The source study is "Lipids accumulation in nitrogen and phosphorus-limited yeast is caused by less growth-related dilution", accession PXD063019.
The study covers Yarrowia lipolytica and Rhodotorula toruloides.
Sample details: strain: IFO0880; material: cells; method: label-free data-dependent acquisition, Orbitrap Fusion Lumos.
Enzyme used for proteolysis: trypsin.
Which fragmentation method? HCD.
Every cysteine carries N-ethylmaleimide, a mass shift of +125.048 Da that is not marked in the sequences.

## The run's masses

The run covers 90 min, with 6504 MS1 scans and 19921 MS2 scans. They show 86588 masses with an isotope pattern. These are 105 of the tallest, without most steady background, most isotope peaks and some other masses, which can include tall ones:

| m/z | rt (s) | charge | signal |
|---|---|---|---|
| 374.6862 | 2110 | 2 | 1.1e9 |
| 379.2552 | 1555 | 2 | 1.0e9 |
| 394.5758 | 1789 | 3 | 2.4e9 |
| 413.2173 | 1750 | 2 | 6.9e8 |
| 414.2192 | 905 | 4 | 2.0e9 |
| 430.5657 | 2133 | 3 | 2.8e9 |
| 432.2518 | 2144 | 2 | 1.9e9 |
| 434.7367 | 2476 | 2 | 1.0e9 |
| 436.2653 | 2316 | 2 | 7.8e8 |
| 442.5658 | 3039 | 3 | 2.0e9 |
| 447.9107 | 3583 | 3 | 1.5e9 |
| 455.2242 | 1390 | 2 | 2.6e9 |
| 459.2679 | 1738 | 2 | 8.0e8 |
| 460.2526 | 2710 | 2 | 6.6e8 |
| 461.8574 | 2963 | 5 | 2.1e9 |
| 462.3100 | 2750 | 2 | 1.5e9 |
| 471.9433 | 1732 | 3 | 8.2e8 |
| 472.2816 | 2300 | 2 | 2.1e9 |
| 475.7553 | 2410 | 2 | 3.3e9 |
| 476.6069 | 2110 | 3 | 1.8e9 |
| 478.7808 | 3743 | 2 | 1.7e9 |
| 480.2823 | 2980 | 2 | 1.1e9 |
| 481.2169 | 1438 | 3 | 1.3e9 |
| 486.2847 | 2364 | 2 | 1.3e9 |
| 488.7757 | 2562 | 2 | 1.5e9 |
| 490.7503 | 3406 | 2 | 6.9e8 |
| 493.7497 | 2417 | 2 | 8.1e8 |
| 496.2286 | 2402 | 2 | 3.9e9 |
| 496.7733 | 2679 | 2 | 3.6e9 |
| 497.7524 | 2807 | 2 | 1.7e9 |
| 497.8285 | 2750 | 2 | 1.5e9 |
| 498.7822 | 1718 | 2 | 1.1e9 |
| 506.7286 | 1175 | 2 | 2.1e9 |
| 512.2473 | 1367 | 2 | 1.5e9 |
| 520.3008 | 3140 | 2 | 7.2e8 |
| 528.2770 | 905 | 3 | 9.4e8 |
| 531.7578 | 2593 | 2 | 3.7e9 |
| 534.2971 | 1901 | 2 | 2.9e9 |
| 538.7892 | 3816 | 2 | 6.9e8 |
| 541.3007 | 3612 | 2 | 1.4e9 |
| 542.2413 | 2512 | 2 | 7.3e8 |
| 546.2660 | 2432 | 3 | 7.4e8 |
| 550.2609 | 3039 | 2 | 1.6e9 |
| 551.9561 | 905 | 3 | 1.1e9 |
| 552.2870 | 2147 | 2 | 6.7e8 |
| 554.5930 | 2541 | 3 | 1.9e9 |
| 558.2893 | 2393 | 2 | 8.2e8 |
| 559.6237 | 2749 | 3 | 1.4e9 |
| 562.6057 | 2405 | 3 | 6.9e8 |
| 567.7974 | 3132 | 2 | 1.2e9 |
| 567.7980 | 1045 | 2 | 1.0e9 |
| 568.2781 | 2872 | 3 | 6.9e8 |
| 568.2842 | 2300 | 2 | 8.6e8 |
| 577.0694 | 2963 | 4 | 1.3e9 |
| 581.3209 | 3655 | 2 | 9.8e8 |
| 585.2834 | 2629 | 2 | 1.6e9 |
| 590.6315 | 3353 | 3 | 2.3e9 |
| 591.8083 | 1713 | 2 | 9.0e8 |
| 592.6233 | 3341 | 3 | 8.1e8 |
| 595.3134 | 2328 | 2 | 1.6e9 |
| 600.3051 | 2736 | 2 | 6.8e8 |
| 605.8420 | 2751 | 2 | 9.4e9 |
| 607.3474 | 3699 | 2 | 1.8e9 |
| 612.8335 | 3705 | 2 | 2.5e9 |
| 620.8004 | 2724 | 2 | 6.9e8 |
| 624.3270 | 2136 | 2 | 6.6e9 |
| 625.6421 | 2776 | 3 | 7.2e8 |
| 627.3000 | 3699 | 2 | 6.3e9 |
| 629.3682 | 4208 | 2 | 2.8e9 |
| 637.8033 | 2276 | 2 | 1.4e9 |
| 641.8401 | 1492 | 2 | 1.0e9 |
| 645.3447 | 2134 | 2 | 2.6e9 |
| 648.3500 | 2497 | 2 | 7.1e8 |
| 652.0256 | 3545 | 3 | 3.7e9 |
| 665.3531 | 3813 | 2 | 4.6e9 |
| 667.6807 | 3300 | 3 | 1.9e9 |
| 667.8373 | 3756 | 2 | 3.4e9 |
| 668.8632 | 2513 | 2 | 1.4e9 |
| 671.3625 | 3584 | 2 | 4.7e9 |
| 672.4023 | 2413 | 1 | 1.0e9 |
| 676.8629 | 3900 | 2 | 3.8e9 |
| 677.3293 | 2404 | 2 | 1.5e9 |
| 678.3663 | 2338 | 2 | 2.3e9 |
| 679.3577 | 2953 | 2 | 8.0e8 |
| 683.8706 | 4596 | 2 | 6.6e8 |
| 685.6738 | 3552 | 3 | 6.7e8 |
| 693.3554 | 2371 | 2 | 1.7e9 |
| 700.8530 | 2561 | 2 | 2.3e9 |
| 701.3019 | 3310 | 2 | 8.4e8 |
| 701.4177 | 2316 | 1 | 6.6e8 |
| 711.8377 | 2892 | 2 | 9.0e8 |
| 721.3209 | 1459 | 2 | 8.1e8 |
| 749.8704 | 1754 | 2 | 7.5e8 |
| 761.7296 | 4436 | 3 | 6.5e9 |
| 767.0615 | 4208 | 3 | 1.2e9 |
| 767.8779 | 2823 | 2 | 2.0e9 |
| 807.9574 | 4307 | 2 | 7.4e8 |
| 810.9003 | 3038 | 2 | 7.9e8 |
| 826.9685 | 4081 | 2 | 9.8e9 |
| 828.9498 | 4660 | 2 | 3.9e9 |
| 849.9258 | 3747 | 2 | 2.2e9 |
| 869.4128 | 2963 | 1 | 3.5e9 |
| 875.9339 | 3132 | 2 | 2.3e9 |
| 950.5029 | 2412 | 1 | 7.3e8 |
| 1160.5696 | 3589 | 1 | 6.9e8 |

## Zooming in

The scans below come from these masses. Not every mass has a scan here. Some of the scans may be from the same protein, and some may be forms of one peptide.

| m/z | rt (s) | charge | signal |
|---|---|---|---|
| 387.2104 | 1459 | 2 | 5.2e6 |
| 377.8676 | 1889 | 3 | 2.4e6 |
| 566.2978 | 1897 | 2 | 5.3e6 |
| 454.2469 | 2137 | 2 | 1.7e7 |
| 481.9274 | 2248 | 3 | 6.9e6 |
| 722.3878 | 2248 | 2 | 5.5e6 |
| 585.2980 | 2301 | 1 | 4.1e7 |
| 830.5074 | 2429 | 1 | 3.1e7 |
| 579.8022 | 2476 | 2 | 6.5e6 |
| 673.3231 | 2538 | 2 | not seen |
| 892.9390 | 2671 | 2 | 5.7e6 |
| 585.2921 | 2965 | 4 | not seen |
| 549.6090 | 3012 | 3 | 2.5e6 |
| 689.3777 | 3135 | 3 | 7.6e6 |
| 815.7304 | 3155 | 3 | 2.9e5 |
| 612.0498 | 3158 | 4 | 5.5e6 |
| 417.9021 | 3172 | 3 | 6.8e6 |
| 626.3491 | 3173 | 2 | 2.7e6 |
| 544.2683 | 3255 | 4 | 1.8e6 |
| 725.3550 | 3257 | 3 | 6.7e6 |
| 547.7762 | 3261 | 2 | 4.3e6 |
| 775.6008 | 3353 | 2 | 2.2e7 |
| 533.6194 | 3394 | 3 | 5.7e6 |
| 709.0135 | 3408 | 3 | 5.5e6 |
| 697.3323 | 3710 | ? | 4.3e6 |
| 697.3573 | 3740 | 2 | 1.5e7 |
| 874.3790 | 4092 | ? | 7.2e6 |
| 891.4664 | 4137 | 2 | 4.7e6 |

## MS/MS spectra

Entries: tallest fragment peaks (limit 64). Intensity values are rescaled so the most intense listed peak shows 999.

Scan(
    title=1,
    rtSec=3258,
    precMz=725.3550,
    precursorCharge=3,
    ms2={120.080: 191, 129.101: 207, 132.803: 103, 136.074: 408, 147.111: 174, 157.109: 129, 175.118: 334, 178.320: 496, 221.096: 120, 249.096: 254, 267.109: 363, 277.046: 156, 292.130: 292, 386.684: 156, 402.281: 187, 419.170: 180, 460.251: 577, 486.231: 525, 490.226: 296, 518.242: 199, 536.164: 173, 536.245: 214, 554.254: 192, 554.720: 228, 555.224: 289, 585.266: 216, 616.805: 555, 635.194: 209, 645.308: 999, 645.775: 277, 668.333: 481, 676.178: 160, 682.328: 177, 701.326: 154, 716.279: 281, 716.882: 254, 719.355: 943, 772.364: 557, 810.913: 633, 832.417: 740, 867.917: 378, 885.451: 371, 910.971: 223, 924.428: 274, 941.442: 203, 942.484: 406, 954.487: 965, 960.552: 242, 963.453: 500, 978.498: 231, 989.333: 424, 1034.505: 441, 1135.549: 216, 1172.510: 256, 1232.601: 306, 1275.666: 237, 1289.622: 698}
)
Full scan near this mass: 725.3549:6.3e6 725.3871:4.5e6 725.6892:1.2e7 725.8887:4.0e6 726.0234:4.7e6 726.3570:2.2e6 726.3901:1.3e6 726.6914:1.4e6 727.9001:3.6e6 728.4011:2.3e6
Ranking:
1. EHSTVFAIGPTAMGEEDVRK (confidence 99%)
Source protein: U4/U6 snRNA-associated-splicing factor PRP24 (AAT19DRAFT_11173, A0A2S9ZXG1)
Annotated peaks: 147.111 -> y1 +K, 402.281 -> y3 +VR, 832.417 -> y7, 963.453 -> y8 +M, 1034.505 -> y9 +A, 1135.549 -> y10 +T, 1232.601 -> y11 +P, 616.805 -> y11^2+, 1289.622 -> y12 +G, 645.308 -> y12^2+, 810.913 -> y15^2+ +FAI, 910.971 -> y17^2+ +TV, 954.487 -> y18^2+ +S, 267.109 -> b2 +EH, 554.254 -> b5 +STV, 701.326 -> b6 +F, 772.364 -> b7 +A, 386.684 -> b7^2+, 885.451 -> b8 +I, 942.484 -> b9 +G, 129.101 -> y1-H2O, 249.096 -> b2-H2O, 536.245 -> b5-H2O, 719.355 -> precursor-H2O^3+, 120.080 -> immonium F

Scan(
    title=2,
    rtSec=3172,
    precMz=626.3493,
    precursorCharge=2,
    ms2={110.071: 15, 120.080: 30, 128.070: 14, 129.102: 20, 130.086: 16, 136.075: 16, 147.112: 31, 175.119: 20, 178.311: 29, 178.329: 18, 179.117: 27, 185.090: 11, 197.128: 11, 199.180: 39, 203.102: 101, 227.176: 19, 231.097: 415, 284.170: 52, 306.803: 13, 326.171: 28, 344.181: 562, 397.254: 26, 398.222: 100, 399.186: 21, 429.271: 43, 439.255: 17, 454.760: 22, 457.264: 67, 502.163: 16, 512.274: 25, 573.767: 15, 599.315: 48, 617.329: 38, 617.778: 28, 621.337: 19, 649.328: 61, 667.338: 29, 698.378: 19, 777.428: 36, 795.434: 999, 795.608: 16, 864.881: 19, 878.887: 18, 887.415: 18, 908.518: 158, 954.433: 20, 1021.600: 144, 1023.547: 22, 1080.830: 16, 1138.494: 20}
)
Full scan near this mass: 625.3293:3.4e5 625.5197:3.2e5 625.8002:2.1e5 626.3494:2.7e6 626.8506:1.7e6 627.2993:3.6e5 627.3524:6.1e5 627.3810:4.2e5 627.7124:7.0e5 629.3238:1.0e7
Ranking:
1. TELLPVSDLHK (confidence 99%)
Source protein: Proline iminopeptidase (AAT19DRAFT_8952, A0A2T0AIR6)
Annotated peaks: 147.112 -> y1 +K, 284.170 -> y2 +H, 397.254 -> y3 +L, 599.315 -> y5 +SD, 698.378 -> y6 +V, 795.434 -> y7 +P, 398.222 -> y7^2+, 908.518 -> y8 +L, 454.760 -> y8^2+, 1021.600 -> y9 +L, 231.097 -> b2 +TE, 344.181 -> b3 +L, 457.264 -> b4 +L, 129.102 -> y1-H2O, 130.086 -> y1-NH3, 777.428 -> y7-H2O, 326.171 -> b3-H2O, 439.255 -> b4-H2O, 203.102 -> a2, 429.271 -> a4, 197.128 -> int. PV, 199.180 -> int. LL-CO, 227.176 -> int. LL, 399.186 -> int. PVSD, 649.328 -> int. PVSDLH, 110.071 -> immonium H

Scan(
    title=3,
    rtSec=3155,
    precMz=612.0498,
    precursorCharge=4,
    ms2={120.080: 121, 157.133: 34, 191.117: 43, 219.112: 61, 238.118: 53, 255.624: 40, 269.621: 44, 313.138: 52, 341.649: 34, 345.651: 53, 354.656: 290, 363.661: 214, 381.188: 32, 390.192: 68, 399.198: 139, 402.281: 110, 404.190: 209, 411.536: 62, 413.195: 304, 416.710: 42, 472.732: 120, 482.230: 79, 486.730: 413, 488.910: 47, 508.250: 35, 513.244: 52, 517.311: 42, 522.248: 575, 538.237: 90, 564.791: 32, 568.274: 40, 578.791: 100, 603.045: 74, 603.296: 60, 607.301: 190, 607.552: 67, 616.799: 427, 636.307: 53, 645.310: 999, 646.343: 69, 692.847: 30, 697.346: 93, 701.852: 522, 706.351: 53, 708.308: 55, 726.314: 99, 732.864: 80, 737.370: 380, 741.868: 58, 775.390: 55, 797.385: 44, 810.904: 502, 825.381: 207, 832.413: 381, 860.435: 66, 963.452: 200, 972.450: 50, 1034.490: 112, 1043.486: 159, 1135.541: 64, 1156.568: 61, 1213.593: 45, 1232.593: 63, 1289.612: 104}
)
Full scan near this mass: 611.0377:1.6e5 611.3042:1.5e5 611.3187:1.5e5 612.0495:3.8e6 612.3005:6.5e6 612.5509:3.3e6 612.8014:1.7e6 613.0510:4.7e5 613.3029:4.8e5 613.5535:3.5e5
Compared with scan 1, this peptide measures about 271.13 Da heavier. Shared peaks include that scan's y8, y9, y10, y11, y11^2+, y12, y12^2+ and y15^2+. Shifted by that mass, divided by the ion's charge: that scan's b2 to 538.237 (b4 here), b5 to 825.381 (b7 here), b6 to 972.450 (b8 here), b7 to 1043.486 (b9 here), b7^2+ to 522.248 (b9^2+ here).
Ranking:
1. DREHSTVFAIGPTAMGEEDVRK (confidence 99%)
Source protein: U4/U6 snRNA-associated-splicing factor PRP24 (AAT19DRAFT_11173, A0A2S9ZXG1)
Annotated peaks: 402.281 -> y3 +VRK, 517.311 -> y4 +D, 775.390 -> y6 +EE, 832.413 -> y7 +G, 416.710 -> y7^2+, 963.452 -> y8 +M, 482.230 -> y8^2+, 1034.490 -> y9 +A, 1135.541 -> y10 +T, 568.274 -> y10^2+, 1232.593 -> y11 +P, 616.799 -> y11^2+, 411.536 -> y11^3+, 1289.612 -> y12 +G, 645.310 -> y12^2+, 701.852 -> y13^2+ +I, 737.370 -> y14^2+ +A, 810.904 -> y15^2+ +F, 860.435 -> y16^2+ +V, 538.237 -> b4, 269.621 -> b4^2+, 313.138 -> b5^2+ +S, 726.314 -> b6 +T, 363.661 -> b6^2+, 825.381 -> b7 +V, 413.195 -> b7^2+, 972.450 -> b8 +F, 486.730 -> b8^2+, 1043.486 -> b9 +A, 522.248 -> b9^2+, 1156.568 -> b10 +I, 578.791 -> b10^2+, 1213.593 -> b11 +G, 607.301 -> b11^2+, 706.351 -> b13^2+ +PT, 741.868 -> b14^2+ +A, 636.307 -> y12-H2O^2+, 692.847 -> y13-H2O^2+, 708.308 -> b6-H2O, 354.656 -> b6-H2O^2+, 404.190 -> b7-H2O^2+, 513.244 -> b9-H2O^2+, 697.346 -> b13-H2O^2+, 732.864 -> b14-H2O^2+, 797.385 -> a7, 607.552 -> precursor-H2O^4+, 191.117 -> int. FA-CO, 219.112 -> int. FA, 120.080 -> immonium F

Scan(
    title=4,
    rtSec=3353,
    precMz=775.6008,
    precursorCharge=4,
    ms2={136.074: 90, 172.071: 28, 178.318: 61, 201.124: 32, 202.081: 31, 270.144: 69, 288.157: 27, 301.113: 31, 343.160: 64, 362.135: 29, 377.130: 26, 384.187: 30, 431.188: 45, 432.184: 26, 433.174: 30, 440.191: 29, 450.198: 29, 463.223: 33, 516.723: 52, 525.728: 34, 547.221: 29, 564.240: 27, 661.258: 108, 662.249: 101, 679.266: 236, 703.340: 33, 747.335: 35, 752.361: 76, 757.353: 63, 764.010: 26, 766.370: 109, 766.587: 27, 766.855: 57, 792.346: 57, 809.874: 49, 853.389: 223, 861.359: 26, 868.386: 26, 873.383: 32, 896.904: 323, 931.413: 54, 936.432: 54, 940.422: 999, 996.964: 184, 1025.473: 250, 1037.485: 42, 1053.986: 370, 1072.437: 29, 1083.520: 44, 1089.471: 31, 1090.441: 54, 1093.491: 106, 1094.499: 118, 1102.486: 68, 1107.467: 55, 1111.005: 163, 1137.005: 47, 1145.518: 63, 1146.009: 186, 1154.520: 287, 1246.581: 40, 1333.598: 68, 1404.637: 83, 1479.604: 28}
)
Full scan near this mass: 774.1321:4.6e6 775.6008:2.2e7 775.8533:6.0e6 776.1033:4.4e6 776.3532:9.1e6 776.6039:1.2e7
Ranking: unknown

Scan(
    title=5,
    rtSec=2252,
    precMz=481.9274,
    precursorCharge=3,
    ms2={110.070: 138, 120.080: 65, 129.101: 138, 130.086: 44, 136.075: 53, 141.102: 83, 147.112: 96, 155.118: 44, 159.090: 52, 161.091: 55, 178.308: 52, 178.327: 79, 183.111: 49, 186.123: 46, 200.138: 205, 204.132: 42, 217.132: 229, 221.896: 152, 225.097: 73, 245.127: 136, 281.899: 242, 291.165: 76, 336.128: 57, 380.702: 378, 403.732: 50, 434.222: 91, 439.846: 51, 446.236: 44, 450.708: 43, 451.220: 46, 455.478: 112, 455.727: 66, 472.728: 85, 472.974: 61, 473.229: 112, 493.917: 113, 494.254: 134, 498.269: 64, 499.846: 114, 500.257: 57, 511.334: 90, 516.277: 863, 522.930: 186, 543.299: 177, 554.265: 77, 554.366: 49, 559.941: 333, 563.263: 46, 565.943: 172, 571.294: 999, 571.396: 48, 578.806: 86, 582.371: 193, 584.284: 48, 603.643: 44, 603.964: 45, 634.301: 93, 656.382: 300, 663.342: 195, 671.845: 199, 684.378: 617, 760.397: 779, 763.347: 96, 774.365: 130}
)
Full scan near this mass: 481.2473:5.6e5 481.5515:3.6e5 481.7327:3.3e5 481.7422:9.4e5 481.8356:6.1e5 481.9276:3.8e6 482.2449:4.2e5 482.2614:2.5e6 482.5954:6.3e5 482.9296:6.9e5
Ranking:
1. QRASGAIPFPQSGK (confidence 99%)
Source protein: BY PROTMAP: gi|472588379|gb|EMS25851.1| D-3-phosphoglycerate dehydrogenase [Rhodosporidium toruloides NP11] gi|647396169|emb|CDR38192.1| RHTO0S03e05512g1_1 [Rhodosporidium toruloides] (FGENESH: predicted gene_1.640, A0A0K3C567)
Annotated peaks: 147.112 -> y1 +K, 204.132 -> y2 +G, 291.165 -> y3 +S, 516.277 -> y5 +PQ, 663.342 -> y6 +F, 760.397 -> y7 +P, 380.702 -> y7^2+, 500.257 -> b5, 571.294 -> b6 +A, 684.378 -> b7 +I, 129.101 -> y1-H2O, 130.086 -> y1-NH3, 186.123 -> y2-H2O, 498.269 -> y5-H2O, 554.265 -> b6-NH3, 543.299 -> a6, 656.382 -> a7, 217.132 -> int. PF-CO, 245.127 -> int. PF, 120.080 -> immonium F

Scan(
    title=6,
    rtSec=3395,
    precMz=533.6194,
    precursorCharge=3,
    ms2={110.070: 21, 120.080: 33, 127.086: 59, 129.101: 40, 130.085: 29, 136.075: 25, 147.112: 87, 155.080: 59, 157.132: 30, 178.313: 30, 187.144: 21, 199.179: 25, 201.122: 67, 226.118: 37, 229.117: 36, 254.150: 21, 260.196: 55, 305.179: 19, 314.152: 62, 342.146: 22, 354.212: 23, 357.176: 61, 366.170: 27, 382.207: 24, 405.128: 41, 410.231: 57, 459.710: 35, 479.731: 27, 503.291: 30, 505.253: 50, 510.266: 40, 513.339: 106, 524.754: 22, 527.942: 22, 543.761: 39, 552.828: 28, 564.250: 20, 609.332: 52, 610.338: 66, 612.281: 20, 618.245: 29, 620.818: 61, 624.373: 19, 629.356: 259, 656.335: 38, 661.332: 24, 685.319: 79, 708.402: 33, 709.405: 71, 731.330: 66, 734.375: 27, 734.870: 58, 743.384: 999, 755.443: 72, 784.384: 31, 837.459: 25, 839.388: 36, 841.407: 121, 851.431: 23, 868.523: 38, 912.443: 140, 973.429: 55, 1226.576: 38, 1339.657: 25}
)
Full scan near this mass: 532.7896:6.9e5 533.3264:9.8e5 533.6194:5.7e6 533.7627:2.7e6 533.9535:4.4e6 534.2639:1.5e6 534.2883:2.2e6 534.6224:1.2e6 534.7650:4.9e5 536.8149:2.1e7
Ranking:
1. LCH[Oxidation]VHLNQPGVLK (confidence 85%)
Source protein: BY PROTMAP: gi|472588379|gb|EMS25851.1| D-3-phosphoglycerate dehydrogenase [Rhodosporidium toruloides NP11] gi|647396169|emb|CDR38192.1| RHTO0S03e05512g1_1 [Rhodosporidium toruloides] (FGENESH: predicted gene_1.640, A0A0K3C567)
Annotated peaks: 147.112 -> y1 +K, 260.196 -> y2 +L, 513.339 -> y5 +PGV, 755.443 -> y7 +NQ, 868.523 -> y8 +L, 503.291 -> y9^2+ +H, 552.828 -> y10^2+ +V, 629.356 -> y11^2+ +H[Oxidation], 743.384 -> y12^2+ +C, 342.146 -> b2 +LC, 731.330 -> b5 +H[Oxidation]VH, 366.170 -> b5^2+, 479.731 -> b7^2+ +LN, 543.761 -> b8^2+ +Q, 1339.657 -> b11 +PGV, 129.101 -> y1-H2O, 130.085 -> y1-NH3, 624.373 -> y6-NH3, 734.870 -> y12-NH3^2+, 612.281 -> b10-NH3^2+, 661.332 -> b11-H2O^2+, 314.152 -> a2, 527.942 -> precursor-NH3^3+, 127.086 -> int. PG-CO, 155.080 -> int. PG, 226.118 -> int. QP, 254.150 -> int. PGV, 382.207 -> int. QPGV, 618.245 -> int. CH[Oxidation]VH, 110.070 -> immonium H

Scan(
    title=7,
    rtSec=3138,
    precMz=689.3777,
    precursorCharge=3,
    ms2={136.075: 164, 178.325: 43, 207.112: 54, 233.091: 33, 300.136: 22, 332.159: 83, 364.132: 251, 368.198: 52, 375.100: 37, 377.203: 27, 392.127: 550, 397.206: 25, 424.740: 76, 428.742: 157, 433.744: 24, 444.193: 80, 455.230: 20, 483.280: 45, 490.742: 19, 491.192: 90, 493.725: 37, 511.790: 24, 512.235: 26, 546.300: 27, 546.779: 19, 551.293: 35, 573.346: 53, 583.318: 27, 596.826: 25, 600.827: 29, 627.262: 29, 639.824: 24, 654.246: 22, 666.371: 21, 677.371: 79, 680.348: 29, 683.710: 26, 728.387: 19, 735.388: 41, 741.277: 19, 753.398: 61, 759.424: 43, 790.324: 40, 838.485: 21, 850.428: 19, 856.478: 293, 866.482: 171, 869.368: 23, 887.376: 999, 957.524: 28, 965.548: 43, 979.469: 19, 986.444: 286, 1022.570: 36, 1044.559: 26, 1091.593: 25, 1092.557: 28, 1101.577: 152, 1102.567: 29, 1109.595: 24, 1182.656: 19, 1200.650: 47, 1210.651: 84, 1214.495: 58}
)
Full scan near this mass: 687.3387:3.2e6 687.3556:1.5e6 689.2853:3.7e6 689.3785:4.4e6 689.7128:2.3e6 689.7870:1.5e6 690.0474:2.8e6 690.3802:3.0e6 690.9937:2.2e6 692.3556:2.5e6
Ranking:
1. RGLGPNASLVGSTPWGGGVRK (confidence 90%)
Source protein: Extracellular metalloproteinase (FGENESH: predicted gene_2.342, A0A0K3C9K7)
Annotated peaks: 573.346 -> y6, 759.424 -> y7 +W, 856.478 -> y8 +P, 428.742 -> y8^2+, 957.524 -> y9 +T, 1044.559 -> y10 +S, 1101.577 -> y11 +G, 551.293 -> y11^2+, 1200.650 -> y12 +V, 600.827 -> y12^2+, 666.371 -> b7, 753.398 -> b8 +S, 377.203 -> b8^2+, 866.482 -> b9 +L, 433.744 -> b9^2+, 965.548 -> b10 +V, 483.280 -> b10^2+, 1022.570 -> b11 +G, 511.790 -> b11^2+, 1109.595 -> b12 +S, 1210.651 -> b13 +T, 735.388 -> b8-H2O, 368.198 -> b8-H2O^2+, 424.740 -> b9-H2O^2+, 1091.593 -> b12-H2O, 546.300 -> b12-H2O^2+, 596.826 -> b13-H2O^2+, 838.485 -> a9, 1182.656 -> a13, 683.710 -> precursor-NH3^3+
Probably mixed in: YCVPYDDYSK [z=2] - 392.127 -> b2, 397.206 -> y3, 491.192 -> b3, 512.235 -> y4, 627.262 -> y5, 790.324 -> y6, 887.376 -> y7, 986.444 -> y8, 1214.495 -> y9

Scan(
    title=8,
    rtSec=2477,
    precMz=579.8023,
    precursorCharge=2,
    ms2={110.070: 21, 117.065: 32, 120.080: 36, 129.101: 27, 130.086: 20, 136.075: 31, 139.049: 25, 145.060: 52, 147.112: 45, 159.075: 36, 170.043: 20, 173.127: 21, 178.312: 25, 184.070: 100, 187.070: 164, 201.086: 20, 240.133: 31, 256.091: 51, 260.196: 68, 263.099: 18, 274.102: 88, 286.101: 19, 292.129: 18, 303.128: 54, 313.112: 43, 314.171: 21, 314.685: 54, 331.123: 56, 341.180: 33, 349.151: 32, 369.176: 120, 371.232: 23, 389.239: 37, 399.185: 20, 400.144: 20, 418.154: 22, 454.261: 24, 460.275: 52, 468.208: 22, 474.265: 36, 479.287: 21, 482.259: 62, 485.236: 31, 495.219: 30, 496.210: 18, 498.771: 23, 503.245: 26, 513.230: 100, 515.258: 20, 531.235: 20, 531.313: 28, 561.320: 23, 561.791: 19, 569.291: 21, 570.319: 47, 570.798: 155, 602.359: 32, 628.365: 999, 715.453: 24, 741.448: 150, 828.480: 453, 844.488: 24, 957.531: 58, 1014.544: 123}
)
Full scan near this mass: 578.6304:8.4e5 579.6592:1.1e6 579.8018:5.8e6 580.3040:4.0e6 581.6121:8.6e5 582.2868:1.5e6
Ranking:
1. GSGESLPAAELK (confidence 99%)
Source protein: Proline iminopeptidase (AAT19DRAFT_8952, A0A2T0AIR6)
Annotated peaks: 147.112 -> y1 +K, 260.196 -> y2 +L, 389.239 -> y3 +E, 460.275 -> y4 +A, 531.313 -> y5 +A, 628.365 -> y6 +P, 314.685 -> y6^2+, 741.448 -> y7 +L, 371.232 -> y7^2+, 828.480 -> y8 +S, 957.531 -> y9 +E, 1014.544 -> y10 +G, 145.060 -> b2 +GS, 331.123 -> b4 +GE, 418.154 -> b5 +S, 531.235 -> b6 +L, 129.101 -> y1-H2O, 130.086 -> y1-NH3, 498.771 -> y10-H2O^2+, 184.070 -> b3-H2O, 313.112 -> b4-H2O, 400.144 -> b5-H2O, 513.230 -> b6-H2O, 117.065 -> a2, 303.128 -> a4, 503.245 -> a6, 570.798 -> precursor-H2O^2+, 159.075 -> int. GE-CO, 187.070 -> int. GE, 201.086 -> int. AE, 240.133 -> int. PAA, 256.091 -> int. SGE-H2O, 274.102 -> int. SGE, 314.171 -> int. AEL, 369.176 -> int. PAAE, 482.259 -> int. PAAEL

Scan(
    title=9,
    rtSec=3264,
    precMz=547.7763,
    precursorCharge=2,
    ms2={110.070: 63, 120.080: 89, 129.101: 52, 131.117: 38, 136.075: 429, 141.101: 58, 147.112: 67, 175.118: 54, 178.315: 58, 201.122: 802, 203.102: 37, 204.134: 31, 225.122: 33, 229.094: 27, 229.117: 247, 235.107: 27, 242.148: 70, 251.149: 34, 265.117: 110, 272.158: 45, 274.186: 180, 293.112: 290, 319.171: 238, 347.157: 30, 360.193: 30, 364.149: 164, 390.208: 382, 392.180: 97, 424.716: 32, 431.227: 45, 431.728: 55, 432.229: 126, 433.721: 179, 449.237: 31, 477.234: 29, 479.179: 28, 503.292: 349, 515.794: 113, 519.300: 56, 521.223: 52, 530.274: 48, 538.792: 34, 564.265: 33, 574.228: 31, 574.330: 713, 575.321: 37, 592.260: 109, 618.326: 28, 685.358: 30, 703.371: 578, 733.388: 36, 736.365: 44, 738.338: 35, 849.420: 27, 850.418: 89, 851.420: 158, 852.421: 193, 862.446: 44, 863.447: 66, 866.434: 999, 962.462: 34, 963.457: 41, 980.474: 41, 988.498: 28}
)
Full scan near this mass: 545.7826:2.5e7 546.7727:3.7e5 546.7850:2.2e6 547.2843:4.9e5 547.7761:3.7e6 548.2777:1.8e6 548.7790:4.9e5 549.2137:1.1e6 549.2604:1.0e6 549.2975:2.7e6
Ranking:
1. DIYEAIAGSR (confidence 99%)
Source protein: BY PROTMAP: gi|472588379|gb|EMS25851.1| D-3-phosphoglycerate dehydrogenase [Rhodosporidium toruloides NP11] gi|647396169|emb|CDR38192.1| RHTO0S03e05512g1_1 [Rhodosporidium toruloides] (FGENESH: predicted gene_1.640, A0A0K3C567)
Annotated peaks: 175.118 -> y1 +R, 319.171 -> y3 +GS, 390.208 -> y4 +A, 503.292 -> y5 +I, 574.330 -> y6 +A, 703.371 -> y7 +E, 866.434 -> y8 +Y, 433.721 -> y8^2+, 229.117 -> b2 +DI, 392.180 -> b3 +Y, 521.223 -> b4 +E, 592.260 -> b5 +A, 685.358 -> y7-H2O, 424.716 -> y8-H2O^2+, 201.122 -> a2, 564.265 -> a5, 242.148 -> int. IAG, 265.117 -> int. YE-CO, 293.112 -> int. YE, 364.149 -> int. YEA, 477.234 -> int. IYEA, 136.075 -> immonium Y

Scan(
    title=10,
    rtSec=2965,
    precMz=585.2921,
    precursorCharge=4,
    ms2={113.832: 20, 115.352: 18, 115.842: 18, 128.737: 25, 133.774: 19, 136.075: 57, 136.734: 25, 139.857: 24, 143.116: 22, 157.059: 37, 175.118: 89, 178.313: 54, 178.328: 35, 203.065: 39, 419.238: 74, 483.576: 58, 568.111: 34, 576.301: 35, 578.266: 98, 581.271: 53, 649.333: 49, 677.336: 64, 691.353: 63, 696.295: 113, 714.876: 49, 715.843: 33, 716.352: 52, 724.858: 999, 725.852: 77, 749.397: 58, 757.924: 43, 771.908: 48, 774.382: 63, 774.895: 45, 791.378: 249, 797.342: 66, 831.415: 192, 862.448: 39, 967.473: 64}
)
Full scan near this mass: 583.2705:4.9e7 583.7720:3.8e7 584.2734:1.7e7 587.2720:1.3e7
Ranking:
1. GRNYSVNVPLRDGITDENYR (confidence 90%)
Source protein: histone deacetylase (AAT19DRAFT_13938, A0A2T0AAC2)
Annotated peaks: 175.118 -> y1 +R, 581.271 -> y4 +ENY, 696.295 -> y5 +D, 797.342 -> y6 +T, 724.858 -> y12^2+, 483.576 -> y12^3+, 831.415 -> y14^2+ +NV, 578.266 -> b5, 677.336 -> b6 +V, 791.378 -> b7 +N, 714.876 -> b13^2+, 716.352 -> y12-NH3^2+, 136.075 -> immonium Y

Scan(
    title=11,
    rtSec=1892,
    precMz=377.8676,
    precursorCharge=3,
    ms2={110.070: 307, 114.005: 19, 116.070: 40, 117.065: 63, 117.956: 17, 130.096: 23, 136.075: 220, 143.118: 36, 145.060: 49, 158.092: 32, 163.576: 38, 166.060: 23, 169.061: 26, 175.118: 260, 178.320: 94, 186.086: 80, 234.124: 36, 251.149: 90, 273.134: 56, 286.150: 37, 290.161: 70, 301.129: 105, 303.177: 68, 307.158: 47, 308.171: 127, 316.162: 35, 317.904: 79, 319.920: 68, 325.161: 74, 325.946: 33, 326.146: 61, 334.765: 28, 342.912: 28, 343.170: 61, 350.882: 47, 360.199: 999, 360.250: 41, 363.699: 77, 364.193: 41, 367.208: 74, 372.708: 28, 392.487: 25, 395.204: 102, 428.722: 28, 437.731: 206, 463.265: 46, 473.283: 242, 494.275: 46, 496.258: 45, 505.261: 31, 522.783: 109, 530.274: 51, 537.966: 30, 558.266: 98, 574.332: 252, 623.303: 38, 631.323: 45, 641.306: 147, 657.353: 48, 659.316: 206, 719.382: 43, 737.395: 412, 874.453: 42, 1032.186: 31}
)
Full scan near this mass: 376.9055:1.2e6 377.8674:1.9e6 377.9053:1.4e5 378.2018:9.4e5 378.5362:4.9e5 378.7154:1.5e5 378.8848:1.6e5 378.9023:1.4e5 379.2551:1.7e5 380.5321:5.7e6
Ranking:
1. SGLHYTIGQR (confidence 99%)
Source protein: histidine kinase (FGENESH: predicted gene_7.419, A0A0K3CGS6)
Annotated peaks: 175.118 -> y1 +R, 303.177 -> y2 +Q, 360.199 -> y3 +G, 473.283 -> y4 +I, 574.332 -> y5 +T, 737.395 -> y6 +Y, 874.453 -> y7 +H, 437.731 -> y7^2+, 494.275 -> y8^2+ +L, 522.783 -> y9^2+ +G, 145.060 -> b2 +SG, 395.204 -> b4 +LH, 558.266 -> b5 +Y, 659.316 -> b6 +T, 158.092 -> y1-NH3, 286.150 -> y2-NH3, 343.170 -> y3-NH3, 719.382 -> y6-H2O, 428.722 -> y7-H2O^2+, 641.306 -> b6-H2O, 117.065 -> a2, 367.208 -> a4, 530.274 -> a5, 631.323 -> a6, 186.086 -> int. GQ, 251.149 -> int. LH, 273.134 -> int. HY-CO, 301.129 -> int. HY, 308.171 -> int. GLH, 110.070 -> immonium H, 136.075 -> immonium Y

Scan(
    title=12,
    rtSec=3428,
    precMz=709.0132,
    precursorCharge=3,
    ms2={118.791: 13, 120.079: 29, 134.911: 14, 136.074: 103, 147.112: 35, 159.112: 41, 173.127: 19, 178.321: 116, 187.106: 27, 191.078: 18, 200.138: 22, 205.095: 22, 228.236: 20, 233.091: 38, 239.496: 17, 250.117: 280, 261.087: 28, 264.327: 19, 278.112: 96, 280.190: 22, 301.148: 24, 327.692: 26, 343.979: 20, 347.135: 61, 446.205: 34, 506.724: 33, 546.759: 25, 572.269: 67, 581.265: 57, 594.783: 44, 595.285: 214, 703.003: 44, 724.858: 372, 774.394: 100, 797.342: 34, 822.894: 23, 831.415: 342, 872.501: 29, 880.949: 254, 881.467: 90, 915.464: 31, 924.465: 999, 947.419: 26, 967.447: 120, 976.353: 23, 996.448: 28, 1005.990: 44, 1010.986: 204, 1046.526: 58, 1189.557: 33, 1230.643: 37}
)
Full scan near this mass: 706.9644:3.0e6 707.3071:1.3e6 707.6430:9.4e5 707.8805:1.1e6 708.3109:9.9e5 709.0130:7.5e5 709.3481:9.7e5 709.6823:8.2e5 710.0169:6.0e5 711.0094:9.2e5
Against scan 10, the neutral mass is about 213.12 Da lighter. Shared peaks include scan 10's y4, y6, y12^2+ and y14^2+.
Ranking:
1. NYSVNVPLRDGITDENYR (confidence 99%)
Source protein: histone deacetylase (AAT19DRAFT_13938, A0A2T0AAC2)
Annotated peaks: 581.265 -> y4, 797.342 -> y6 +TD, 967.447 -> y8 +GI, 724.858 -> y12^2+, 774.394 -> y13^2+ +V, 831.415 -> y14^2+ +N, 880.949 -> y15^2+ +V, 924.465 -> y16^2+ +S, 1005.990 -> y17^2+ +Y, 278.112 -> b2 +NY, 822.894 -> y14-NH3^2+, 915.464 -> y16-H2O^2+, 261.087 -> b2-NH3, 347.135 -> b3-H2O, 446.205 -> b4-H2O, 250.117 -> a2, 159.112 -> int. SV-CO, 187.106 -> int. SV, 301.148 -> int. SVN, 136.074 -> immonium Y

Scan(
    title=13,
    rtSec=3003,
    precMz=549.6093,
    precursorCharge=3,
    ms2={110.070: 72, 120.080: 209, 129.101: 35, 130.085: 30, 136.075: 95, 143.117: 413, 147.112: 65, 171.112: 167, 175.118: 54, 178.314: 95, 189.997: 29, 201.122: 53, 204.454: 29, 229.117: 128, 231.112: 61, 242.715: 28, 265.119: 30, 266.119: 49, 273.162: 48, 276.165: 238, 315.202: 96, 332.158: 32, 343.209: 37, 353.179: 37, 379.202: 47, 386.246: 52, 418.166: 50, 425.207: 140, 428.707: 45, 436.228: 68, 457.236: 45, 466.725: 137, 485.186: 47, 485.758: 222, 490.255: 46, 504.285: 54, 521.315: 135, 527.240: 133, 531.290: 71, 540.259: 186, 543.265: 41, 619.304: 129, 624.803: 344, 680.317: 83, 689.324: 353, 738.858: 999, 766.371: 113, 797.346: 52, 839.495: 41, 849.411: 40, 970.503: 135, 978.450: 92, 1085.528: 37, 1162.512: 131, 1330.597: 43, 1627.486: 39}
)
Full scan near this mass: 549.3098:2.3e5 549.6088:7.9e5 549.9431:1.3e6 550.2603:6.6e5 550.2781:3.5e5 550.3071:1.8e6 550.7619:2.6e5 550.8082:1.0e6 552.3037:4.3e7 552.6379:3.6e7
Ranking:
1. AVVEYDPDRWTPAK (confidence 99%)
Source protein: P-type Cu(+) transporter (FGENESH: predicted gene_7.222, A0A0K3CLA1)
Annotated peaks: 147.112 -> y1 +K, 315.202 -> y3 +PA, 970.503 -> y8, 485.758 -> y8^2+, 1085.528 -> y9 +D, 543.265 -> y9^2+, 624.803 -> y10^2+ +Y, 689.324 -> y11^2+ +E, 738.858 -> y12^2+ +V, 171.112 -> b2 +AV, 129.101 -> y1-H2O, 130.085 -> y1-NH3, 201.122 -> y2-NH3, 680.317 -> y11-H2O^2+, 143.117 -> a2, 229.117 -> int. VE, 136.075 -> immonium Y

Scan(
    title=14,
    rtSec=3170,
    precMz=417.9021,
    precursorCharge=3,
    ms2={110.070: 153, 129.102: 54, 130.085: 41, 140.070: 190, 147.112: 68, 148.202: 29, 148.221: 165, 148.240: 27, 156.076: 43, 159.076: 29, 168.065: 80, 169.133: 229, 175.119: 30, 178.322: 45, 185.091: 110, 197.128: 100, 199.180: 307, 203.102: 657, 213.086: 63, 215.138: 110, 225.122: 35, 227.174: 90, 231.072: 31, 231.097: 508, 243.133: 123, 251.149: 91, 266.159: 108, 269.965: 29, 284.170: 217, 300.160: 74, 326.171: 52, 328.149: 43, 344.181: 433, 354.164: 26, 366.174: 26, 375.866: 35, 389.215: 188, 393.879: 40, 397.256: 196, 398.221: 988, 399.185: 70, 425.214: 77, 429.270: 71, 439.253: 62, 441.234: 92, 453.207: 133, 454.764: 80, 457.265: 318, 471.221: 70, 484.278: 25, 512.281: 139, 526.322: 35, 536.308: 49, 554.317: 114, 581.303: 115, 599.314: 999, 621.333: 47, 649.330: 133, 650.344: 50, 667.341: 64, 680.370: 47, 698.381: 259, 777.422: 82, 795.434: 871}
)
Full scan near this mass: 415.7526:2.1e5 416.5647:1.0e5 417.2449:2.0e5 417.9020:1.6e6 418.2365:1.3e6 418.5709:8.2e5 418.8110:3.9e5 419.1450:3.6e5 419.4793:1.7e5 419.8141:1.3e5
Same neutral mass as scan 2, at another charge and at about the same time. Recurring here: that scan's y1, y2, y3, y5, y6, y7, y7^2+ and y8^2+.
Ranking:
1. TELLPVSDLHK (confidence 99%)
Source protein: Proline iminopeptidase (AAT19DRAFT_8952, A0A2T0AIR6)
Annotated peaks: 147.112 -> y1 +K, 284.170 -> y2 +H, 397.256 -> y3 +L, 512.281 -> y4 +D, 599.314 -> y5 +S, 300.160 -> y5^2+, 698.381 -> y6 +V, 795.434 -> y7 +P, 398.221 -> y7^2+, 454.764 -> y8^2+ +L, 231.097 -> b2 +TE, 344.181 -> b3 +L, 457.265 -> b4 +L, 554.317 -> b5 +P, 129.102 -> y1-H2O, 130.085 -> y1-NH3, 266.159 -> y2-H2O, 581.303 -> y5-H2O, 680.370 -> y6-H2O, 777.422 -> y7-H2O, 389.215 -> y7-H2O^2+, 213.086 -> b2-H2O, 326.171 -> b3-H2O, 439.253 -> b4-H2O, 536.308 -> b5-H2O, 203.102 -> a2, 429.270 -> a4, 526.322 -> a5, 169.133 -> int. PV-CO, 197.128 -> int. PV, 199.180 -> int. LL-CO, 215.138 -> int. EL-CO, 225.122 -> int. EL-H2O, 227.174 -> int. LL, 243.133 -> int. EL, 251.149 -> int. LH, 366.174 -> int. DLH, 399.185 -> int. PVSD, 453.207 -> int. SDLH, 649.330 -> int. PVSDLH, 110.070 -> immonium H

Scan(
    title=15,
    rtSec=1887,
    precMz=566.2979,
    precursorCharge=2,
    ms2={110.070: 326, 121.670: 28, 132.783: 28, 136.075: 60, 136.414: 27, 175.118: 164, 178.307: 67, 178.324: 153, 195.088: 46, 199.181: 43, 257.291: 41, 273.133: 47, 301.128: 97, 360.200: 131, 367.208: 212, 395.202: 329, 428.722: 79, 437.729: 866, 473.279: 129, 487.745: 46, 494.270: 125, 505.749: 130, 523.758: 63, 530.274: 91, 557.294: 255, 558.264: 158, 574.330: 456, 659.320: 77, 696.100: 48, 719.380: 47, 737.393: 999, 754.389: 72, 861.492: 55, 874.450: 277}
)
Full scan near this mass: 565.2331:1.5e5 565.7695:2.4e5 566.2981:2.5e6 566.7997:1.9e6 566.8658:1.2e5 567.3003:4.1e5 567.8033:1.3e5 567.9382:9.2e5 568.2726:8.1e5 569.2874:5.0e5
The same neutral mass as scan 11, in a different charge state and at about the same time. Shared peaks include scan 11's y1, y3, y4, y5, y6, y7, y7^2+ and y8^2+.
Ranking:
1. SGLHYTIGQR (confidence 99%)
Source protein: histidine kinase (FGENESH: predicted gene_7.419, A0A0K3CGS6)
Annotated peaks: 175.118 -> y1 +R, 360.200 -> y3 +GQ, 473.279 -> y4 +I, 574.330 -> y5 +T, 737.393 -> y6 +Y, 874.450 -> y7 +H, 437.729 -> y7^2+, 494.270 -> y8^2+ +L, 395.202 -> b4, 558.264 -> b5 +Y, 659.320 -> b6 +T, 719.380 -> y6-H2O, 428.722 -> y7-H2O^2+, 754.389 -> b7-H2O, 367.208 -> a4, 530.274 -> a5, 557.294 -> precursor-H2O^2+, 273.133 -> int. HY-CO, 301.128 -> int. HY, 110.070 -> immonium H, 136.075 -> immonium Y

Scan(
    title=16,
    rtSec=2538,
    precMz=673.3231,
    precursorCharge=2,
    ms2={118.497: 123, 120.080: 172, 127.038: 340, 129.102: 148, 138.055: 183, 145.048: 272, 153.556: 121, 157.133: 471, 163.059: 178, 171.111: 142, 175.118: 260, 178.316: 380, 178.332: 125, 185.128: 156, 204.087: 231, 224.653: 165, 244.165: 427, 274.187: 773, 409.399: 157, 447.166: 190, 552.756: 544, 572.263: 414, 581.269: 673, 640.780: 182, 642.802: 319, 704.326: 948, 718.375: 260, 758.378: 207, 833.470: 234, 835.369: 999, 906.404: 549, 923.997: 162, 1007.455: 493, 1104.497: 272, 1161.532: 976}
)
Ranking:
1. AIGPTAMGEEDVR (confidence 99%)
Source protein: U4/U6 snRNA-associated-splicing factor PRP24 (AAT19DRAFT_11173, A0A2S9ZXG1)
Annotated peaks: 175.118 -> y1 +R, 274.187 -> y2 +V, 704.326 -> y6, 835.369 -> y7 +M, 906.404 -> y8 +A, 1007.455 -> y9 +T, 1104.497 -> y10 +P, 552.756 -> y10^2+, 1161.532 -> y11 +G, 581.269 -> y11^2+, 185.128 -> b2 +AI, 572.263 -> y11-H2O^2+, 157.133 -> a2

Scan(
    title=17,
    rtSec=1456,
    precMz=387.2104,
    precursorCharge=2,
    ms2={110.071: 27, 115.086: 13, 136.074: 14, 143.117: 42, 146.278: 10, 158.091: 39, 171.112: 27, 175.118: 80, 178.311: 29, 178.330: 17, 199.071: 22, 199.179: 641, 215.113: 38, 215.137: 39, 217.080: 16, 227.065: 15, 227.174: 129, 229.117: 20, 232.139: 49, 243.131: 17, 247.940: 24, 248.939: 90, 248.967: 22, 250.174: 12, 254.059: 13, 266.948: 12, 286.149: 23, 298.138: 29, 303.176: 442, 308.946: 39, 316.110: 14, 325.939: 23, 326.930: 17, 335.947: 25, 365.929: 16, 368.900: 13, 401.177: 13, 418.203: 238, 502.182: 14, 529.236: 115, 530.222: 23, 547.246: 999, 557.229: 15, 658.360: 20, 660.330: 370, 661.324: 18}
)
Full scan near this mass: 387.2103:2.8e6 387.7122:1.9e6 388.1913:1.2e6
Ranking:
1. LLEDAGR (confidence 98%)
Source protein: Pre-mRNA-processing factor 17 (RHTO0S_01e03180g, A0A061ADK9)
Annotated peaks: 175.118 -> y1 +R, 232.139 -> y2 +G, 303.176 -> y3 +A, 418.203 -> y4 +D, 547.246 -> y5 +E, 660.330 -> y6 +L, 227.174 -> b2 +LL, 158.091 -> y1-NH3, 215.113 -> y2-NH3, 286.149 -> y3-NH3, 401.177 -> y4-NH3, 529.236 -> y5-H2O, 530.222 -> y5-NH3, 199.179 -> a2, 215.137 -> int. LE-CO, 243.131 -> int. LE

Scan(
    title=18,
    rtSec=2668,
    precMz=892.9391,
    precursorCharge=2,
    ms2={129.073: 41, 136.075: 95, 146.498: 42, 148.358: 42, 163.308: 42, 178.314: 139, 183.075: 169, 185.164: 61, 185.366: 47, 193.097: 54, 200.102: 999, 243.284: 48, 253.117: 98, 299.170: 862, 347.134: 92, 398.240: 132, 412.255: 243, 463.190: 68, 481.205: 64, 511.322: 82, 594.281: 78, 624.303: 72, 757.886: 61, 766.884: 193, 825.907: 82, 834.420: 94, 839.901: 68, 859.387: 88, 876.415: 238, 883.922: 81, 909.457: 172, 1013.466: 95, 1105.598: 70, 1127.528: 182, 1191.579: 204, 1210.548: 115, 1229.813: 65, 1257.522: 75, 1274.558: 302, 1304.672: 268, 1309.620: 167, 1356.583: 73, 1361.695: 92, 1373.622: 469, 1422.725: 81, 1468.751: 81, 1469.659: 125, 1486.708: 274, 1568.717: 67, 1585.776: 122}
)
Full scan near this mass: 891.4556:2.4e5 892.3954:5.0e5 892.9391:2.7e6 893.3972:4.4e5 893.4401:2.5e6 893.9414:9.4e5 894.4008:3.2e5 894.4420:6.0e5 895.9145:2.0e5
Ranking: unidentified

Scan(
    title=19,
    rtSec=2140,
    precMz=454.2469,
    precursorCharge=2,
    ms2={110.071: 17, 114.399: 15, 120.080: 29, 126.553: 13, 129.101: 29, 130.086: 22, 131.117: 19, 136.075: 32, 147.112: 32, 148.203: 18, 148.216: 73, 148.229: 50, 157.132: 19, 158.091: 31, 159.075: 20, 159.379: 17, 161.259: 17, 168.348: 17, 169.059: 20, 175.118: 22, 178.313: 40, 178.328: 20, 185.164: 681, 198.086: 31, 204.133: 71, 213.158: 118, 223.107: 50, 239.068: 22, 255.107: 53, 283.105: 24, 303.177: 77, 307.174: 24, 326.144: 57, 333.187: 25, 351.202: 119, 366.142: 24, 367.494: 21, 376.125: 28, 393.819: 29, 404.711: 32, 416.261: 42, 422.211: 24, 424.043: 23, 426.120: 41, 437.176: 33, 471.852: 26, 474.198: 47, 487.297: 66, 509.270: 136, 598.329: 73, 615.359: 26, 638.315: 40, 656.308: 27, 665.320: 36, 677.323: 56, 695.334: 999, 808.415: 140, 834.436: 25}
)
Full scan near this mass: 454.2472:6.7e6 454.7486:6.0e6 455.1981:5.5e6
Ranking:
1. VIGEGTFGK (confidence 99%)
Source protein: Protein kinase domain-containing protein (AAT19DRAFT_10796, A0A2S9ZXY8)
Annotated peaks: 147.112 -> y1 +K, 204.133 -> y2 +G, 351.202 -> y3 +F, 509.270 -> y5 +GT, 638.315 -> y6 +E, 695.334 -> y7 +G, 808.415 -> y8 +I, 404.711 -> y8^2+, 213.158 -> b2 +VI, 129.101 -> y1-H2O, 130.086 -> y1-NH3, 677.323 -> y7-H2O, 185.164 -> a2, 159.075 -> int. GT, 120.080 -> immonium F

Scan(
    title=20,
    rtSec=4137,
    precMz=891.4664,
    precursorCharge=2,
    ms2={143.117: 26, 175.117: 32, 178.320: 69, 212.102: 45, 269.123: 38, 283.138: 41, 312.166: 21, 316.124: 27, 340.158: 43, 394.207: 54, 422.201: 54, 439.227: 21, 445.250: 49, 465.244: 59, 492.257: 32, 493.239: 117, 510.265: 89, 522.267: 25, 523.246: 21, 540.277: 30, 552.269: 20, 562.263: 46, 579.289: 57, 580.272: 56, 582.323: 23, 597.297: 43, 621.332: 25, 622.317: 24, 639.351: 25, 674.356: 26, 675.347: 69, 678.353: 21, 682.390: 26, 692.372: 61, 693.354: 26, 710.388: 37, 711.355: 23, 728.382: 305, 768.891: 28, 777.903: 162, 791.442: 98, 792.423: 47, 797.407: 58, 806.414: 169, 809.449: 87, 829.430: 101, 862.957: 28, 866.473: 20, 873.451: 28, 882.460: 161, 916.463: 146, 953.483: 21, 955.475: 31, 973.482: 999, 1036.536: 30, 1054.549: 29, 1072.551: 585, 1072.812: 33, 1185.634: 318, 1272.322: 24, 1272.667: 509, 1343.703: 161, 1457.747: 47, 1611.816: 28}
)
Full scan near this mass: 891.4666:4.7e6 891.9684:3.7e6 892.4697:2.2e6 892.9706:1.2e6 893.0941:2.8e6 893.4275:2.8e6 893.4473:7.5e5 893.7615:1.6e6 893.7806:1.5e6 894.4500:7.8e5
Ranking:
1. GLGPNASLVGSTPWGGGVR (confidence 99%)
Source protein: Extracellular metalloproteinase (FGENESH: predicted gene_2.342, A0A0K3C9K7)
Annotated peaks: 175.117 -> y1 +R, 445.250 -> y5, 728.382 -> y7 +PW, 829.430 -> y8 +T, 916.463 -> y9 +S, 973.482 -> y10 +G, 1072.551 -> y11 +V, 1185.634 -> y12 +L, 1272.667 -> y13 +S, 1343.703 -> y14 +A, 1457.747 -> y15 +N, 777.903 -> y16^2+ +P, 1611.816 -> y17 +G, 806.414 -> y17^2+, 862.957 -> y18^2+ +L, 439.227 -> b5, 510.265 -> b6 +A, 597.297 -> b7 +S, 710.388 -> b8 +L, 809.449 -> b9 +V, 866.473 -> b10 +G, 1054.549 -> b12 +ST, 711.355 -> y7-NH3, 955.475 -> y10-H2O, 768.891 -> y16-H2O^2+, 797.407 -> y17-H2O^2+, 422.201 -> b5-NH3, 492.257 -> b6-H2O, 493.239 -> b6-NH3, 579.289 -> b7-H2O, 580.272 -> b7-NH3, 692.372 -> b8-H2O, 693.354 -> b8-NH3, 791.442 -> b9-H2O, 792.423 -> b9-NH3, 1036.536 -> b12-H2O, 143.117 -> a2, 682.390 -> a8, 882.460 -> precursor-H2O^2+, 212.102 -> int. PN, 269.123 -> int. GPN, 283.138 -> int. PNA, 340.158 -> int. GPNA, 582.323 -> int. PNASLV

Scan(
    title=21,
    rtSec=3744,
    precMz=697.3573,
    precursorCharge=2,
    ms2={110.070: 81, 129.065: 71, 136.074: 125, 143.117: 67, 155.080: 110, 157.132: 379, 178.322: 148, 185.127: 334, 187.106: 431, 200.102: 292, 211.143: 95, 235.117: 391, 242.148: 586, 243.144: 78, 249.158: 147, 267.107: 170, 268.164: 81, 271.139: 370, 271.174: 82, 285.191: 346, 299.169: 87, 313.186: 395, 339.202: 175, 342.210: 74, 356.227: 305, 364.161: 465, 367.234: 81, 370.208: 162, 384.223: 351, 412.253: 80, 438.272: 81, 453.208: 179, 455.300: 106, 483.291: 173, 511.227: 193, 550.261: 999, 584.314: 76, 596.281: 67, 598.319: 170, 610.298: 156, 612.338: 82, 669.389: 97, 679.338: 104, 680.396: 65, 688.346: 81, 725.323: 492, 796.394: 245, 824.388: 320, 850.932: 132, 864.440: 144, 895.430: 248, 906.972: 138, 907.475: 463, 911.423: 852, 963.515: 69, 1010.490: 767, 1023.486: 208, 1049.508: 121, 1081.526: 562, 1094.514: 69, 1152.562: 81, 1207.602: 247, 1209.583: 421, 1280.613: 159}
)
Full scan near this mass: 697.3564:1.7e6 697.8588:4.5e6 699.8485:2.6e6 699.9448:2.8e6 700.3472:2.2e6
Ranking:
1. LAGAAVDVFPHEPA (confidence 99%)
Source protein: BY PROTMAP: gi|472588379|gb|EMS25851.1| D-3-phosphoglycerate dehydrogenase [Rhodosporidium toruloides NP11] gi|647396169|emb|CDR38192.1| RHTO0S03e05512g1_1 [Rhodosporidium toruloides] (FGENESH: predicted gene_1.640, A0A0K3C567)
Annotated peaks: 187.106 -> y2 +PA, 453.208 -> y4 +HE, 550.261 -> y5 +P, 796.394 -> y7 +VF, 911.423 -> y8 +D, 1010.490 -> y9 +V, 1081.526 -> y10 +A, 1152.562 -> y11 +A, 1209.583 -> y12 +G, 1280.613 -> y13 +A, 185.127 -> b2 +LA, 242.148 -> b3 +G, 313.186 -> b4 +A, 384.223 -> b5 +A, 483.291 -> b6 +V, 598.319 -> b7 +D, 1207.602 -> b12, 157.132 -> a2, 285.191 -> a4, 356.227 -> a5, 688.346 -> precursor-H2O^2+, 129.065 -> int. AG, 200.102 -> int. AGA, 235.117 -> int. PH, 267.107 -> int. HE, 271.139 -> int. AGAA, 299.169 -> int. GAAV, 364.161 -> int. PHE, 511.227 -> int. FPHE, 110.070 -> immonium H

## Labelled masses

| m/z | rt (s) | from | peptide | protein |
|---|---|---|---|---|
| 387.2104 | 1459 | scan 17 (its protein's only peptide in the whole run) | LLEDAGR | Pre-mRNA-processing factor 17 (A0A061ADK9) (rests on one peptide) |
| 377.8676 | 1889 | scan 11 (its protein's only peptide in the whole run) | SGLHYTIGQR | histidine kinase (A0A0K3CGS6) (rests on one peptide) |
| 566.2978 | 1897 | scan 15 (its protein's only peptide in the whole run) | SGLHYTIGQR | histidine kinase (A0A0K3CGS6) (rests on one peptide) |
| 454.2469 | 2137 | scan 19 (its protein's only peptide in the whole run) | VIGEGTFGK | Protein kinase domain-containing protein (A0A2S9ZXY8) (rests on one peptide) |
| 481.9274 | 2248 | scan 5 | QRASGAIPFPQSGK | BY PROTMAP: gi|472588379|gb|EMS25851.1| D-3-phosphoglycerate dehydrogenase [Rhodosporidium toruloides NP11] gi|647396169|emb|CDR38192.1| RHTO0S03e05512g1_1 [Rhodosporidium toruloides] (A0A0K3C567) |
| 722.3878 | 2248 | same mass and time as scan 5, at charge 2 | QRASGAIPFPQSGK | BY PROTMAP: gi|472588379|gb|EMS25851.1| D-3-phosphoglycerate dehydrogenase [Rhodosporidium toruloides NP11] gi|647396169|emb|CDR38192.1| RHTO0S03e05512g1_1 [Rhodosporidium toruloides] (A0A0K3C567) |
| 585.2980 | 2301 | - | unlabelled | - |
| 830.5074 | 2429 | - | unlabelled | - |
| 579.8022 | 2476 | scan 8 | GSGESLPAAELK | Proline iminopeptidase (A0A2T0AIR6) |
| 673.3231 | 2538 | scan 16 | AIGPTAMGEEDVR | U4/U6 snRNA-associated-splicing factor PRP24 (A0A2S9ZXG1) |
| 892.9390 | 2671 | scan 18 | unlabelled | - |
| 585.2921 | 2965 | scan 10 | GRNYSVNVPLRDGITDENYR | histone deacetylase (A0A2T0AAC2) |
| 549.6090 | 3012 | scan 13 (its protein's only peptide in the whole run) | AVVEYDPDRWTPAK | P-type Cu(+) transporter (A0A0K3CLA1) (rests on one peptide) |
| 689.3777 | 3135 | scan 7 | RGLGPNASLVGSTPWGGGVRK | Extracellular metalloproteinase (A0A0K3C9K7) |
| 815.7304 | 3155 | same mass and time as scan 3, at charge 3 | DREHSTVFAIGPTAMGEEDVRK | U4/U6 snRNA-associated-splicing factor PRP24 (A0A2S9ZXG1) |
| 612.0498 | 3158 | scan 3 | DREHSTVFAIGPTAMGEEDVRK | U4/U6 snRNA-associated-splicing factor PRP24 (A0A2S9ZXG1) |
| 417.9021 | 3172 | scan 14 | TELLPVSDLHK | Proline iminopeptidase (A0A2T0AIR6) |
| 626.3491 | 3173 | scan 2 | TELLPVSDLHK | Proline iminopeptidase (A0A2T0AIR6) |
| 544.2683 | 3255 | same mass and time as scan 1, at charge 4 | EHSTVFAIGPTAMGEEDVRK | U4/U6 snRNA-associated-splicing factor PRP24 (A0A2S9ZXG1) |
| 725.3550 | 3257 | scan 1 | EHSTVFAIGPTAMGEEDVRK | U4/U6 snRNA-associated-splicing factor PRP24 (A0A2S9ZXG1) |
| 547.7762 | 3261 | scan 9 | DIYEAIAGSR | BY PROTMAP: gi|472588379|gb|EMS25851.1| D-3-phosphoglycerate dehydrogenase [Rhodosporidium toruloides NP11] gi|647396169|emb|CDR38192.1| RHTO0S03e05512g1_1 [Rhodosporidium toruloides] (A0A0K3C567) |
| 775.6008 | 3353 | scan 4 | unlabelled | - |
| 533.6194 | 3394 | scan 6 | LCH[Oxidation]VHLNQPGVLK | BY PROTMAP: gi|472588379|gb|EMS25851.1| D-3-phosphoglycerate dehydrogenase [Rhodosporidium toruloides NP11] gi|647396169|emb|CDR38192.1| RHTO0S03e05512g1_1 [Rhodosporidium toruloides] (A0A0K3C567) |
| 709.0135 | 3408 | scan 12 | NYSVNVPLRDGITDENYR | histone deacetylase (A0A2T0AAC2) |
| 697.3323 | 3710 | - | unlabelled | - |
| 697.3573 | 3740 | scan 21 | LAGAAVDVFPHEPA | BY PROTMAP: gi|472588379|gb|EMS25851.1| D-3-phosphoglycerate dehydrogenase [Rhodosporidium toruloides NP11] gi|647396169|emb|CDR38192.1| RHTO0S03e05512g1_1 [Rhodosporidium toruloides] (A0A0K3C567) |
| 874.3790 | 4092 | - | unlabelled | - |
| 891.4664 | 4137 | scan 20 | GLGPNASLVGSTPWGGGVR | Extracellular metalloproteinase (A0A0K3C9K7) |

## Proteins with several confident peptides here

- Scans 1, 3 and 16: 3 peptides of U4/U6 snRNA-associated-splicing factor PRP24 (AAT19DRAFT_11173, A0A2S9ZXG1). These scans cover residues 619-640 of its 1049 residues.
- Scans 2, 8 and 14: 2 peptides of Proline iminopeptidase (AAT19DRAFT_8952, A0A2T0AIR6). These scans cover residues 41-51 and 98-109 of its 347 residues.
- Scans 5, 6, 9 and 21: 4 peptides of BY PROTMAP: gi|472588379|gb|EMS25851.1| D-3-phosphoglycerate dehydrogenase [Rhodosporidium toruloides NP11] gi|647396169|emb|CDR38192.1| RHTO0S03e05512g1_1 [Rhodosporidium toruloides] (FGENESH: predicted gene_1.640, A0A0K3C567). These scans cover residues 49-62, 322-335, 414-426 and 465-474 of its 483 residues.
- Scans 7 and 20: 2 peptides of Extracellular metalloproteinase (FGENESH: predicted gene_2.342, A0A0K3C9K7). These scans cover residues 820-840 of its 873 residues.
- Scans 10 and 12: 2 peptides of histone deacetylase (AAT19DRAFT_13938, A0A2T0AAC2). These scans cover residues 236-255 of its 601 residues.